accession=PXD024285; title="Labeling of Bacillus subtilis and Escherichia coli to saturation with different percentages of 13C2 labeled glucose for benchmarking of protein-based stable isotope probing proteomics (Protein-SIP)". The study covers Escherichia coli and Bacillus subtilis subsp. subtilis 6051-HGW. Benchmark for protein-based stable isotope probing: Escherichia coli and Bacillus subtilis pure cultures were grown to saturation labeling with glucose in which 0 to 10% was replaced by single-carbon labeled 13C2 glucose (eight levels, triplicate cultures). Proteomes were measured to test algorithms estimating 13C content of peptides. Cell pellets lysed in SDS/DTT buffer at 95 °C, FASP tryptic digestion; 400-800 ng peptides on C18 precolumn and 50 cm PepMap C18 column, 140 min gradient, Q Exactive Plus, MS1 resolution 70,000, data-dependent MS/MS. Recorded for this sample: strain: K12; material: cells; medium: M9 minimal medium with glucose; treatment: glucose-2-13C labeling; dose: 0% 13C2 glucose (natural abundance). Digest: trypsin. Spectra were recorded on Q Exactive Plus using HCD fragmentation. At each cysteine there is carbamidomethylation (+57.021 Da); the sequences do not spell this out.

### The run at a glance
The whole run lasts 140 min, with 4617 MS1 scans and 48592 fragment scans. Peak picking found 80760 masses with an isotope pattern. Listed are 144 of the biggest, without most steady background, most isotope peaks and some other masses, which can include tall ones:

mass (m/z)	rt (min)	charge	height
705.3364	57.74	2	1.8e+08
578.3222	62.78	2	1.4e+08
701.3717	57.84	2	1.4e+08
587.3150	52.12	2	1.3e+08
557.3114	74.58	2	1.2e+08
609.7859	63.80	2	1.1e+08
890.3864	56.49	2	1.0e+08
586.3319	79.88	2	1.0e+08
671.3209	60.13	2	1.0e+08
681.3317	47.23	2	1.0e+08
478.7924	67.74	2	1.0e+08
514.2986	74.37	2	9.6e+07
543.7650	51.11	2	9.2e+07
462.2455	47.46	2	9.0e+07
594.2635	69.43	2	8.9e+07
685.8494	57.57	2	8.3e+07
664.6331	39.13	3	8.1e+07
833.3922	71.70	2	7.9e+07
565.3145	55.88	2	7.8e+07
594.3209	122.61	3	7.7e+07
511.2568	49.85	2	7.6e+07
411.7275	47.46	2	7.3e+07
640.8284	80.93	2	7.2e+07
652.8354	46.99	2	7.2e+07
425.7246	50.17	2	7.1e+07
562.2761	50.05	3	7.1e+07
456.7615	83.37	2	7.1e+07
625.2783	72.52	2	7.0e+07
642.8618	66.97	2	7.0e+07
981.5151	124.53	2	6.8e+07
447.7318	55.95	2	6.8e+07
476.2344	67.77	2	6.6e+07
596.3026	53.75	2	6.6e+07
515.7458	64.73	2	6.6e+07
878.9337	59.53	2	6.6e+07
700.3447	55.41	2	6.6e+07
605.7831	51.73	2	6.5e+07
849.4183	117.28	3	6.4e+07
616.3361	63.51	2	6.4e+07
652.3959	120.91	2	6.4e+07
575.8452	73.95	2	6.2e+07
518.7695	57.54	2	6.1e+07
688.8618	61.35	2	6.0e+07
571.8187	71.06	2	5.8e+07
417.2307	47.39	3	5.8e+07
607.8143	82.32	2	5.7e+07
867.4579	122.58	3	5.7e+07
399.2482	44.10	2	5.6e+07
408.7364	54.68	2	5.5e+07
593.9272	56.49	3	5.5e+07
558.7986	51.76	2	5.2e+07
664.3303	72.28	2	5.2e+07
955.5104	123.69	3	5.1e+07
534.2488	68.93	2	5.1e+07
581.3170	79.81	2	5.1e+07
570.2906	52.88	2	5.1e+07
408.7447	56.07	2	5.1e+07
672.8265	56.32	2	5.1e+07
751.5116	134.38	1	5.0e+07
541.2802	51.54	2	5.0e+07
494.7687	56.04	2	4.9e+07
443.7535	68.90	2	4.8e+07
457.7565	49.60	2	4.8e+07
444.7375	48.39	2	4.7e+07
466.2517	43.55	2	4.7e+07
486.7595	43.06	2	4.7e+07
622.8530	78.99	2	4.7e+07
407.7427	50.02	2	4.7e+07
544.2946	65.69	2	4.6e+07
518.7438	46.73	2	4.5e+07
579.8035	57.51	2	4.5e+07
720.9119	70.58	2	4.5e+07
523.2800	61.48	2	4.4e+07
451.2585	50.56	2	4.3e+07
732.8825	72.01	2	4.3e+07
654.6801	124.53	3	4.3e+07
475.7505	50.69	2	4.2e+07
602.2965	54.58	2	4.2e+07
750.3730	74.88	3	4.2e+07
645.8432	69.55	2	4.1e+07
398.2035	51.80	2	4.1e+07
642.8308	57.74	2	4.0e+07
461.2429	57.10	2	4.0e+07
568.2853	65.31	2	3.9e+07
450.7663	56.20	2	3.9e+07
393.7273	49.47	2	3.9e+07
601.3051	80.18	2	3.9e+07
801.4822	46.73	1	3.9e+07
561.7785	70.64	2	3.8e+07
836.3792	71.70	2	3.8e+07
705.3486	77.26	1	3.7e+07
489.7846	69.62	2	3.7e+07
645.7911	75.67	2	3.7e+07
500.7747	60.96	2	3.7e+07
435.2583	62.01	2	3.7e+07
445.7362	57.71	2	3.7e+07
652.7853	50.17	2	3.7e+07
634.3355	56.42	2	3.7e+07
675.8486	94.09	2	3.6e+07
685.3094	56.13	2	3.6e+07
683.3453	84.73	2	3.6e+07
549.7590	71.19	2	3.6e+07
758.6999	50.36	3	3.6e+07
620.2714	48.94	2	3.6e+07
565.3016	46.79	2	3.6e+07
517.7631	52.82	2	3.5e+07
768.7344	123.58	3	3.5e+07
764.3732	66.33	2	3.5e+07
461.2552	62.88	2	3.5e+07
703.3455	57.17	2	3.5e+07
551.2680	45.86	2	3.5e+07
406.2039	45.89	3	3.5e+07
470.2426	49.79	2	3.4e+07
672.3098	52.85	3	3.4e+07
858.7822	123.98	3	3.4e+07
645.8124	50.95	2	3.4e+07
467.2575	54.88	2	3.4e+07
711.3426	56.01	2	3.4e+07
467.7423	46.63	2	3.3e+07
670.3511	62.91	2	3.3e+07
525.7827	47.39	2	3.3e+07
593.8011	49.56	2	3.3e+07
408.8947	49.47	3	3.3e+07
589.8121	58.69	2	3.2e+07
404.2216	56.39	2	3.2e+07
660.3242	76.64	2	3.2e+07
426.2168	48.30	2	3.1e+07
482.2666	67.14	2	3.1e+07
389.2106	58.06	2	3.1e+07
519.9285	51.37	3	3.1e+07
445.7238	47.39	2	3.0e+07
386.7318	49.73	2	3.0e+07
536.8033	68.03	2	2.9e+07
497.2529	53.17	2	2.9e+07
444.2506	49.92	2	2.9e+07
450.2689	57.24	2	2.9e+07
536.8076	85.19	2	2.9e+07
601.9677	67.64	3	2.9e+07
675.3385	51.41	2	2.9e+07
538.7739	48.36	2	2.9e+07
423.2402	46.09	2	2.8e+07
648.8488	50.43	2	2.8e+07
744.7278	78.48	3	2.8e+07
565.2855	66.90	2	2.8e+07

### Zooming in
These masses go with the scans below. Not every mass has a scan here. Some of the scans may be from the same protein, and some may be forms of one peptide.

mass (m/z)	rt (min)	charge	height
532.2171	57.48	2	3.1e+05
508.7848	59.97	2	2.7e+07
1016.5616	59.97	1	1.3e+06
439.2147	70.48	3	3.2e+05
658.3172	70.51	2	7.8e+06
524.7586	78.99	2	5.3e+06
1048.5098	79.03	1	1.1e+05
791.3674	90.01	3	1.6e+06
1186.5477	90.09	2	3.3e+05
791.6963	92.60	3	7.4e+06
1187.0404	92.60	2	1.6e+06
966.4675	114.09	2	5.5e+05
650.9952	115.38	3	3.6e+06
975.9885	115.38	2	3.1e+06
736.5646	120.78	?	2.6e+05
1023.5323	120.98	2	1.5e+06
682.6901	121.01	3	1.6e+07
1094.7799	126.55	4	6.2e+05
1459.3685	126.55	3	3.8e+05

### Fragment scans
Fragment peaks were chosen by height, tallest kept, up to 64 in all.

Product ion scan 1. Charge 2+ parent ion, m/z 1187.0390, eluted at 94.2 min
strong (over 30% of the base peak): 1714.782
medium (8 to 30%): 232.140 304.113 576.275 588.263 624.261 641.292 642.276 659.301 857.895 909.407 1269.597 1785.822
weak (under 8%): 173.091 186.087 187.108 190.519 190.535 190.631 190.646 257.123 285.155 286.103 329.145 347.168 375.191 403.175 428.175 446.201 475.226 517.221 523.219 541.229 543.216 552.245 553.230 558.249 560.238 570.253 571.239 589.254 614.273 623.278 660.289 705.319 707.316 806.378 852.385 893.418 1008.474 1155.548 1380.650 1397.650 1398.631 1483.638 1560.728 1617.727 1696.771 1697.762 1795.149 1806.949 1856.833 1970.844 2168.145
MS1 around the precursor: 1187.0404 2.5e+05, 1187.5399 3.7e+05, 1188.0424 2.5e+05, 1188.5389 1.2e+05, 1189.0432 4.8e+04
Peak annotations:
y16: 1714.78
y9: 909.41
y2: 232.14
y16++: 857.90
b7: 659.30
b6: 588.26
b3: 304.11
b7-NH3: 642.28
y17: 1785.82
y12: 1269.60
y6: 576.28
b7-H2O: 641.29
y11: 1155.55
y13: 1397.65
y10: 1008.47
y16-NH3: 1697.76
y3: 347.17
int. PGYQ: 446.20
y7: 705.32
y5: 475.23
y16-H2O: 1696.77
y15: 1617.73
b3-H2O: 286.10
b6-H2O: 570.25
y17++: 893.42
int. NAA: 257.12
y14: 1560.73
y8: 852.39
int. PGYQNF: 707.32
int. DVN: 329.15
b6-NH3: 571.24
int. VNA: 285.16
b5: 517.22
int. NA: 186.09
Putative IDs:
- TSDVNAAPGYQNFVGFETGAN(+0.98)GR	0.99

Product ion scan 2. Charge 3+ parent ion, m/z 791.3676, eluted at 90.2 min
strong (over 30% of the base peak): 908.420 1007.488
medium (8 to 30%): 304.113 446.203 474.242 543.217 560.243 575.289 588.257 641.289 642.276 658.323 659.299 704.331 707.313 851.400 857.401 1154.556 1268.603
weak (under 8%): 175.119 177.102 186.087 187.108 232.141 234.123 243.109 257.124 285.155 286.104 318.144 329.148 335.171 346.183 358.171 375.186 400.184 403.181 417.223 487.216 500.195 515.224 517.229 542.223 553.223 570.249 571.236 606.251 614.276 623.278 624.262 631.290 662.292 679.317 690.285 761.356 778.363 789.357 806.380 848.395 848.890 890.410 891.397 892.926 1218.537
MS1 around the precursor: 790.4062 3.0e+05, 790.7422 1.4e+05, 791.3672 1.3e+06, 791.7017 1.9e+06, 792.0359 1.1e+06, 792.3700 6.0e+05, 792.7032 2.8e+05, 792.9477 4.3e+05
Relative to scan 1, this peptide measures about 0.98 Da lighter. Shared peaks include that scan's b3, b5, b6, b7 and y2. Moved by the same mass: scan 1's y3 to 346.18, y5 to 474.24, y6 to 575.29, y7 to 704.33, y8 to 851.40.
Peak annotations:
y9: 908.42
y10: 1007.49
y6: 575.29
y16++: 857.40
y7: 704.33
y5: 474.24
int. PGYQNF: 707.31
int. PGYQN: 560.24
y9-NH3++: 446.20
y8: 851.40
b3: 304.11
b7: 659.30
b7-H2O: 641.29
y11: 1154.56
b7-NH3: 642.28
y12: 1268.60
b6: 588.26
y16-NH3++: 848.89
b3-H2O: 286.10
y3: 346.18
a4: 375.19
int. PGY: 318.14
b6-NH3: 571.24
b6-H2O: 570.25
y4: 417.22
b4: 403.18
y2: 232.14
b5: 517.23
y9-NH3: 891.40
b12: 1218.54
int. NA: 186.09
b5-NH3: 500.20
int. QN: 243.11
y9-H2O: 890.41
int. NAA: 257.12
y16-H2O++: 848.40
int. DVN: 329.15
int. VNA: 285.16
y17++: 892.93
int. DVNA: 400.18
y1: 175.12
Putative IDs:
- TSDVNAAPGYQNFVGFETGANGR	0.99

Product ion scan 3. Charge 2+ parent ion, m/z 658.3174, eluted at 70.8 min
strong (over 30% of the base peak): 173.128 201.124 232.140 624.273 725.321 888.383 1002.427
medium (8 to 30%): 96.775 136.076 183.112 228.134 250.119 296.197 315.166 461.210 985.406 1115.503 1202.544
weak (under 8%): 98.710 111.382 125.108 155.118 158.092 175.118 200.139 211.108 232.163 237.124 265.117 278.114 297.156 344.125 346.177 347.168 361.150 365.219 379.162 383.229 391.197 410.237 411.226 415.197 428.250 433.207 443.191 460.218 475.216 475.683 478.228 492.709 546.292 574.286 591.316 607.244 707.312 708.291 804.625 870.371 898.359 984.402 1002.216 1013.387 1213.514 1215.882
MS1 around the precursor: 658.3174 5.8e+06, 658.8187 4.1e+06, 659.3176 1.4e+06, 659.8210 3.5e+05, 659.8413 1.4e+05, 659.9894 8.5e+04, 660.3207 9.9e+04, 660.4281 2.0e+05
Peak annotations:
y6: 725.32
y8: 1002.43
y7: 888.38
y5: 624.27
y2: 232.14
a2: 173.13
b2: 201.12
int. IN: 228.13
y4: 461.21
b3-H2O: 296.20
int. SIN: 315.17
b2-H2O: 183.11
y9: 1115.50
y10: 1202.54
y8-NH3: 985.41
int. NY-CO: 250.12
immonium Y: 136.08
int. NY: 278.11
y3: 347.17
y8-H2O++: 492.71
b4: 428.25
int. IN-CO: 200.14
y7-H2O: 870.37
b5: 591.32
y1: 175.12
int. SIN-H2O: 297.16
y6-NH3: 708.29
int. NYT-H2O: 361.15
y1-NH3: 158.09
int. YT: 265.12
int. NYT: 379.16
b4-H2O: 410.24
int. YT-CO: 237.12
int. INY: 391.20
int. SINY: 478.23
b4-NH3: 411.23
y6-H2O: 707.31
b5-NH3: 574.29
y5-NH3: 607.24
Putative IDs:
- LSINYTYNDGR	0.50
- LSLNYTYNDGR	0.50
Mass alone cannot separate the I and L versions.

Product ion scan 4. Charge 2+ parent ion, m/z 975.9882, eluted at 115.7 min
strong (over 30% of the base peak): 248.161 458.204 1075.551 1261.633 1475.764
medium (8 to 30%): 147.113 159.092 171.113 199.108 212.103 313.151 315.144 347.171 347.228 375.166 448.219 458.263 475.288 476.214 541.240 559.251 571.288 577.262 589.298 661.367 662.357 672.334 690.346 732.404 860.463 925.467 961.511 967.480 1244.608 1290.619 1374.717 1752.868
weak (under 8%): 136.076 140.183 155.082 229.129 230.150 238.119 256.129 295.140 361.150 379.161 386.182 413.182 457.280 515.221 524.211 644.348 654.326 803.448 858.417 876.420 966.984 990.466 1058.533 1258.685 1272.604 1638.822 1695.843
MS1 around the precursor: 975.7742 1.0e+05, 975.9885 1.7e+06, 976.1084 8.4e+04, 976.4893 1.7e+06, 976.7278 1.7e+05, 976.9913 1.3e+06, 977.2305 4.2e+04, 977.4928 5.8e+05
Peak annotations:
y11: 1261.63
y10: 1075.55
b5-H2O: 458.20
y13: 1475.76
y2: 248.16
y8: 860.46
y12: 1374.72
b7-H2O: 672.33
y9: 961.51
b5: 476.21
a5: 448.22
y4: 475.29
int. PGGY: 375.17
b7: 690.35
immonium W: 159.09
y5: 661.37
y3: 347.23
b6-H2O: 559.25
y6: 732.40
a2: 171.11
b6: 577.26
b4: 313.15
y17++: 925.47
precursor-NH3++: 967.48
y16: 1752.87
y11-NH3: 1244.61
b2: 199.11
int. PGG: 212.10
int. PGGYTI: 589.30
y1: 147.11
b13: 1290.62
int. WQ: 315.14
y4-NH3: 458.26
precursor-H2O++: 966.98
immonium Y: 136.08
y14: 1638.82
b3-H2O: 238.12
y7: 803.45
b8: 876.42
int. PG: 155.08
b8-H2O: 858.42
int. AWQ: 386.18
b3: 256.13
y2-H2O: 230.15
b13-H2O: 1272.60
int. GGYT: 379.16
y10-NH3: 1058.53
b4-H2O: 295.14
y4-H2O: 457.28
b9: 990.47
y15: 1695.84
Putative IDs:
- TPGGYTIWNTGAAWQVTK	0.99

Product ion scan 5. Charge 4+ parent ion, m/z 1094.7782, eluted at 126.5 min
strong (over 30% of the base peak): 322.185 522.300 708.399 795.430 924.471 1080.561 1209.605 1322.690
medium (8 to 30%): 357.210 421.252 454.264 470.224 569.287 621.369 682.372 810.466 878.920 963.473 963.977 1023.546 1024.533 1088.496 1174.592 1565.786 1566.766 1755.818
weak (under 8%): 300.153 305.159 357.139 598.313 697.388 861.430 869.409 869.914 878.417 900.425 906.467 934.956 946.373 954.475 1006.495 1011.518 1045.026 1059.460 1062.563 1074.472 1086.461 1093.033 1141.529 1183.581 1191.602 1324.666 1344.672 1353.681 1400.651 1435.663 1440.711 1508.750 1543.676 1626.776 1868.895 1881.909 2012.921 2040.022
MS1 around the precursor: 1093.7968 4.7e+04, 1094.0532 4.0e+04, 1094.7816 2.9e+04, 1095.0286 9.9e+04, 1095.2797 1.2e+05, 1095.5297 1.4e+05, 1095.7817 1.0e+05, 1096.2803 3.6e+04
Peak annotations:
y8: 924.47
y10: 1080.56
y11: 1209.61
y7: 795.43
y4: 522.30
y2: 322.19
y6: 708.40
y12: 1322.69
y5: 621.37
y9: 1023.55
y3: 421.25
b18++ 13C: 963.98
b8: 810.47
b7: 682.37
b4: 357.21
b6: 569.29
b5: 454.26
y14: 1565.79
b18++: 963.47
b16: 1755.82
y11-H2O: 1191.60
y2-NH3: 305.16
b16++: 878.42
b14: 1440.71
b16-NH3++: 869.91
b17: 1868.90
b13: 1353.68
y8-H2O: 906.47
b17++: 934.96
b18-H2O++: 954.48
b16-H2O++: 869.41
y13: 1508.75
b15: 1626.78
int. GSPD: 357.14
int. ELG: 300.15
b20-NH3++: 1093.03
Putative IDs:
- IVGSPDLKPETSESWELGLYYMGEEGWLEGVESSVTVFR	0.99

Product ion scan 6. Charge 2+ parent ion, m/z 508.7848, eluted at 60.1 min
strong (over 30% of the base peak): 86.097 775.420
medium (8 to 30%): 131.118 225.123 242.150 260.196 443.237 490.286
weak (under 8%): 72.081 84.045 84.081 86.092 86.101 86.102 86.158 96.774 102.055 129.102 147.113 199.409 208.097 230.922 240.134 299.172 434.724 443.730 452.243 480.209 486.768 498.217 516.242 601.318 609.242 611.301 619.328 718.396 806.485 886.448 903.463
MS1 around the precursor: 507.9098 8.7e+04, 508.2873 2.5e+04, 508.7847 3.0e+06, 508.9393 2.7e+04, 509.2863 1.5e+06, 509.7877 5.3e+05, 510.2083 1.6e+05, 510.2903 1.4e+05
Peak annotations:
immonium L/I: 86.10
y7: 775.42
b2-NH3: 225.12
y8-H2O++: 443.24
b2: 242.15
y2: 260.20
y4: 490.29
y5: 619.33
y1: 147.11
y1-H2O: 129.10
immonium V: 72.08
b3: 299.17
y8-NH3: 886.45
y5-H2O: 601.32
y6: 718.40
immonium K-NH3: 84.08
y8++: 452.24
b6-NH3: 611.30
immonium E-H2O: 84.05
y8-NH3++: 443.73
immonium E: 102.06
Putative IDs:
- IQGVETELK	0.99

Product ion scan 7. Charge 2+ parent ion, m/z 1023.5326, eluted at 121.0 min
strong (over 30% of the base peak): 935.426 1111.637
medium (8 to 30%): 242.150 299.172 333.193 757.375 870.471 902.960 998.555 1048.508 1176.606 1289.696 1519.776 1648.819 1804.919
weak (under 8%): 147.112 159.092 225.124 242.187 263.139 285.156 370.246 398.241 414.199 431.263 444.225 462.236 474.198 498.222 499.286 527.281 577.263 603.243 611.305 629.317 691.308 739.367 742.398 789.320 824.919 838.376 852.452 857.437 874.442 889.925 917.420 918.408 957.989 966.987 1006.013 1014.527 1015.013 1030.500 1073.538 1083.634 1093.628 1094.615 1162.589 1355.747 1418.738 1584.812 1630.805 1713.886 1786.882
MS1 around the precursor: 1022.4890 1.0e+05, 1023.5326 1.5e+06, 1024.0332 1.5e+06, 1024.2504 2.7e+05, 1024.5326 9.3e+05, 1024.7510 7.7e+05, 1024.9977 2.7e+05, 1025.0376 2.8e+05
Relative to scan 6, the neutral mass is about 1029.50 Da heavier. Shared peaks include that scan's b2, b3 and y1. Shifted by that mass, divided by the ion's charge: scan 6's y2 to 1289.70 (y10 here), y4 to 1519.78 (y12 here), y5 to 1648.82 (y13 here), y7 to 1804.92 (y15 here), y8++ to 966.99 (y16++ here).
Peak annotations:
y7: 935.43
b10: 1111.64
y8: 1048.51
y2: 333.19
y15++: 902.96
b2: 242.15
y9: 1176.61
b3: 299.17
y13: 1648.82
b8: 870.47
y12: 1519.78
y10: 1289.70
y15: 1804.92
b9: 998.56
b7: 757.38
y3: 462.24
b15: 1713.89
y11: 1418.74
b4: 398.24
b10-H2O: 1093.63
precursor-H2O++: 1014.53
a4: 370.25
int. PFNDE: 603.24
immonium W: 159.09
precursor-NH3++: 1015.01
y3-H2O: 444.23
int. PFNDEW: 789.32
b5: 527.28
b8-H2O: 852.45
y1: 147.11
b7-H2O: 739.37
int. QGVE: 414.20
y7-H2O: 917.42
y16++: 966.99
y5: 691.31
y7-NH3: 918.41
b14: 1584.81
y13++: 824.92
int. QGV: 285.16
y6: 838.38
b2-NH3: 225.12
int. PFND: 474.20
y4: 577.26
a5: 499.29
y13-H2O: 1630.81
y8-H2O: 1030.50
b10-NH3: 1094.62
y16-H2O++: 957.99
b12: 1355.75
y14++: 874.44
int. LK: 242.19
b15++: 857.44
y15-H2O: 1786.88
b6-NH3: 611.31
Putative IDs:
- IQGVETELKIPFNDEWK	0.99

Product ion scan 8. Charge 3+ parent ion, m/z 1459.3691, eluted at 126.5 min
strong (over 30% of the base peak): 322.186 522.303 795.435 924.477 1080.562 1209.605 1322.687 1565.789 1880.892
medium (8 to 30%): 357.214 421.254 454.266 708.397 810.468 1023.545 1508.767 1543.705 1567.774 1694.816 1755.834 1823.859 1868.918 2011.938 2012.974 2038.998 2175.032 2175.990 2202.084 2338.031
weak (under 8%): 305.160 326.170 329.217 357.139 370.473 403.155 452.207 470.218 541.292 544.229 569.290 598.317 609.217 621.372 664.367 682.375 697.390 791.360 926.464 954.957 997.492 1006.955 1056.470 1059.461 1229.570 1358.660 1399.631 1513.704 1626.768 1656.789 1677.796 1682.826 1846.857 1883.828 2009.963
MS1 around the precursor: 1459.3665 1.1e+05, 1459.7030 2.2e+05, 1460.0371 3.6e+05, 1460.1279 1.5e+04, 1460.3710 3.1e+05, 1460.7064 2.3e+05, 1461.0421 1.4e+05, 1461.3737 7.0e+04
The same neutral mass as scan 5, at another charge and at about the same time. Recurring here: that scan's y7, y8, y9, y10, y11, y12, y13 and y14.
Peak annotations:
y10: 1080.56
y11: 1209.61
y12: 1322.69
y8: 924.48
y2: 322.19
y14: 1565.79
y4: 522.30
y7: 795.44
y17: 1880.89
y15: 1694.82
y9: 1023.55
y6: 708.40
y13: 1508.77
y18: 2011.94
b17: 1868.92
b19: 2039.00
y16: 1823.86
b8: 810.47
b5: 454.27
y3: 421.25
b16: 1755.83
b20: 2202.08
y20: 2338.03
b4: 357.21
b7: 682.38
y15-NH3: 1677.80
y5: 621.37
b18-NH3++: 954.96
b6: 569.29
b7-H2O: 664.37
y2-NH3: 305.16
int. GSPD: 357.14
a4: 329.22
a6: 541.29
int. PDL: 326.17
Putative IDs:
- IVGSPDLKPETSESWELGLYYMGEEGWLEGVESSVTVFR	0.99

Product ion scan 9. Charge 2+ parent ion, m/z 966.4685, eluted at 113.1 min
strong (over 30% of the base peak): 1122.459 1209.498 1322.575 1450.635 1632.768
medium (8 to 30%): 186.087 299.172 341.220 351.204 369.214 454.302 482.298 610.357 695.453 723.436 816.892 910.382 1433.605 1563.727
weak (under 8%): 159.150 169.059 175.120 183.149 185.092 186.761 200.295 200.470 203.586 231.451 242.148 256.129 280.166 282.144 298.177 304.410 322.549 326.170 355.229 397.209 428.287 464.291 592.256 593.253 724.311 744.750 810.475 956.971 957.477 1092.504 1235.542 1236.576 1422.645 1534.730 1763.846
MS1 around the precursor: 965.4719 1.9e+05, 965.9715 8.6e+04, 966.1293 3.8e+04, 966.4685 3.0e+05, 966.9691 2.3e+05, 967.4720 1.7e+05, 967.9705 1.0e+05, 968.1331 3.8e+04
Peak annotations:
y9: 1122.46
y10: 1209.50
y11: 1322.58
y12: 1450.64
y7: 910.38
y13: 1563.73
a5: 454.30
b4: 369.21
b5: 482.30
b7: 723.44
y12-NH3: 1433.61
b6: 610.36
a4: 341.22
b4-H2O: 351.20
b5-H2O: 464.29
b8: 810.48
precursor-H2O++: 957.48
int. PSL-H2O: 280.17
int. PSL: 298.18
y15: 1763.85
b3: 256.13
y6: 724.31
int. LQ: 242.15
int. PS: 185.09
y1: 175.12
Putative IDs:
- APSLLQLSPDWTSNSCR	0.99

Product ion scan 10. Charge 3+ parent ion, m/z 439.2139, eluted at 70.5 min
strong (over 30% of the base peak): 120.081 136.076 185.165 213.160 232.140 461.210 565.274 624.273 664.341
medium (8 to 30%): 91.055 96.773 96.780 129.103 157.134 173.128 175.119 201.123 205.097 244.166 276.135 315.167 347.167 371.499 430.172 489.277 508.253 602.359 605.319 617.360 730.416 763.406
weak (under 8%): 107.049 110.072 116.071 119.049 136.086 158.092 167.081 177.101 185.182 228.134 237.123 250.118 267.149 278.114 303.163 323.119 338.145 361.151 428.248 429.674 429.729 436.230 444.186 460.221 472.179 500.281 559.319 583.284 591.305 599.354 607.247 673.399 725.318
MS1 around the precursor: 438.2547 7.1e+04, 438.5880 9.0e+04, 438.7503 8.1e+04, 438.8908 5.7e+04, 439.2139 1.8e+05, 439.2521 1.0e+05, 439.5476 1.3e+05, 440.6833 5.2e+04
Peak annotations:
immonium Y: 136.08
y2: 232.14
y5: 624.27
y4: 461.21
y1: 175.12
a2: 173.13
b2: 201.12
y3: 347.17
int. SIN: 315.17
y5-NH3: 607.25
b4: 428.25
y1-NH3: 158.09
y6: 725.32
y4-NH3: 444.19
Putative IDs:
- LSINYTYNDGR	0.50
- LSLNYTYNDGR	0.50
Mass alone cannot separate the I and L versions.
Probable co-eluting peptide: FGAIGIGSR, 2+, precursor 439.25. Ions: b2 205.10, b3 276.14, y5 489.28, y6 602.36, y7 673.40, y8 730.42

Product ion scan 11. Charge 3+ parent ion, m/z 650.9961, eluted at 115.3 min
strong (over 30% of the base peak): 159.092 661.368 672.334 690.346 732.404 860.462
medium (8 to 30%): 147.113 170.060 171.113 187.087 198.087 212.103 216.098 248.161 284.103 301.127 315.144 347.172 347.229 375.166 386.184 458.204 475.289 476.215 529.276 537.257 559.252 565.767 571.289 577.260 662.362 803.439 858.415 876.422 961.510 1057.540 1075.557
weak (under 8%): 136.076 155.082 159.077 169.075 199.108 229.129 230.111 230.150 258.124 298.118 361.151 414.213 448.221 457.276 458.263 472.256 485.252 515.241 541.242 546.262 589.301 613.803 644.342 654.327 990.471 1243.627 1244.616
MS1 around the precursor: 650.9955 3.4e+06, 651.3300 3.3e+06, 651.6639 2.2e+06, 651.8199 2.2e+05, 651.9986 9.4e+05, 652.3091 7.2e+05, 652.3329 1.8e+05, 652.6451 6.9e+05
The same neutral mass as scan 4, in a different charge state and at about the same time. Recurring here: scan 4's y3, y4, y5, y6, y7, y8, y9 and y10.
Peak annotations:
immonium W: 159.09
y8: 860.46
y6: 732.40
y5: 661.37
b7: 690.35
b7-H2O: 672.33
y7: 803.44
y2: 248.16
y9: 961.51
b5-H2O: 458.20
y3: 347.23
b6-H2O: 559.25
b6: 577.26
y4: 475.29
int. PGGY: 375.17
b5: 476.22
y1: 147.11
int. WQ: 315.14
y10-H2O: 1057.54
int. WN: 301.13
y10: 1075.56
b8: 876.42
a2: 171.11
y10-H2O++: 529.28
int. PGG: 212.10
int. AWQ: 386.18
int. NT: 216.10
int. NT-H2O: 198.09
b8-H2O: 858.42
y4-NH3: 458.26
immonium Y: 136.08
int. PGGYTI: 589.30
int. AW: 258.12
y5-NH3: 644.34
b9: 990.47
b2: 199.11
int. TGA: 230.11
int. PG: 155.08
int. TG: 159.08
y11-NH3: 1244.62
a5: 448.22
y11-H2O: 1243.63
y4-H2O: 457.28
y9-H2O++: 472.26
int. IWN: 414.21
int. AWQV: 485.25
y2-H2O: 230.15
Putative IDs:
- TPGGYTIWNTGAAWQVTK	0.99

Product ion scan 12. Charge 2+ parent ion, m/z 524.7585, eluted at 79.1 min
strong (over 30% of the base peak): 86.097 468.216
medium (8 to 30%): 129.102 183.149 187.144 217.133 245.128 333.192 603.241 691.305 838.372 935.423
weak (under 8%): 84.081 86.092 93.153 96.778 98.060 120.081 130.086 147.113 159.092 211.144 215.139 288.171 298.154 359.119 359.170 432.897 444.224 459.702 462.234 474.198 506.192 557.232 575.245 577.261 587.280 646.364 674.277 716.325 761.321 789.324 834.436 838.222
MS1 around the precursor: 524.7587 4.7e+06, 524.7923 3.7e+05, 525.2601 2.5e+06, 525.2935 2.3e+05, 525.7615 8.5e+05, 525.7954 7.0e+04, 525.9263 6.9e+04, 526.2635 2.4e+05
Relative to scan 7, the neutral mass is about 997.55 Da lighter. The peaks in common include that scan's y1, y2, y3, y4, y5, y6 and y7. Moved by the same mass, divided by the ion's charge: that scan's b15 to 716.33 (b6 here), y16++ to 468.22 (y7++ here).
Peak annotations:
y7++: 468.22
immonium L/I: 86.10
y6: 838.37
y2: 333.19
y5: 691.31
int. PF-CO: 217.13
y7: 935.42
a2: 183.15
int. PF: 245.13
int. PFNDE: 603.24
y1-H2O: 129.10
y1: 147.11
int. PFND: 474.20
b2: 211.14
immonium F: 120.08
y1-NH3: 130.09
immonium K-NH3: 84.08
y3: 462.23
y4: 577.26
immonium W: 159.09
int. PFN: 359.17
y3-H2O: 444.22
y7-NH3++: 459.70
b5: 587.28
y5-NH3: 674.28
int. FNDE: 506.19
b6: 716.33
int. NDE: 359.12
int. PFNDEW: 789.32
Putative IDs:
- IPFNDEWK	0.99

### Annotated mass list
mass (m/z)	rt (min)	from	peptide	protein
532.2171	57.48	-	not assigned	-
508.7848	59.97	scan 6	IQGVETELK	cirA
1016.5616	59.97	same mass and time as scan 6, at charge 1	IQGVETELK	cirA
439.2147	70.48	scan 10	LSINYTYNDGR (I or L uncertain)	cirA
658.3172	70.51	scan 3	LSINYTYNDGR (I or L uncertain)	cirA
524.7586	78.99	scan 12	IPFNDEWK	cirA
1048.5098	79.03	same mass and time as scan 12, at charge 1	IPFNDEWK	cirA
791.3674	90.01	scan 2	TSDVNAAPGYQNFVGFETGANGR	cirA
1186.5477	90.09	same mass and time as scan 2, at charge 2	TSDVNAAPGYQNFVGFETGANGR	cirA
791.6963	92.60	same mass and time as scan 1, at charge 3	TSDVNAAPGYQNFVGFETGAN(+0.98)GR	cirA
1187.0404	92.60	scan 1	TSDVNAAPGYQNFVGFETGAN(+0.98)GR	cirA
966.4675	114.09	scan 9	APSLLQLSPDWTSNSCR	cirA
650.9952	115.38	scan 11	TPGGYTIWNTGAAWQVTK	cirA
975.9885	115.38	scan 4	TPGGYTIWNTGAAWQVTK	cirA
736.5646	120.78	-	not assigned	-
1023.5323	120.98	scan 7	IQGVETELKIPFNDEWK	cirA
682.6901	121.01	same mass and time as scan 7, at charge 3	IQGVETELKIPFNDEWK	cirA
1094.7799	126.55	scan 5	IVGSPDLKPETSESWELGLYYMGEEGWLEGVESSVTVFR	cirA
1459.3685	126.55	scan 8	IVGSPDLKPETSESWELGLYYMGEEGWLEGVESSVTVFR	cirA

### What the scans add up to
- Scans 1, 2, 3, 4, 5, 6, 7, 8, 9, 10, 11 and 12: 8 peptides of Colicin I receptor (cirA, P17315). These scans cover residues 420-436, 441-479, 491-513, 528-555 and 608-625 of its 663 residues.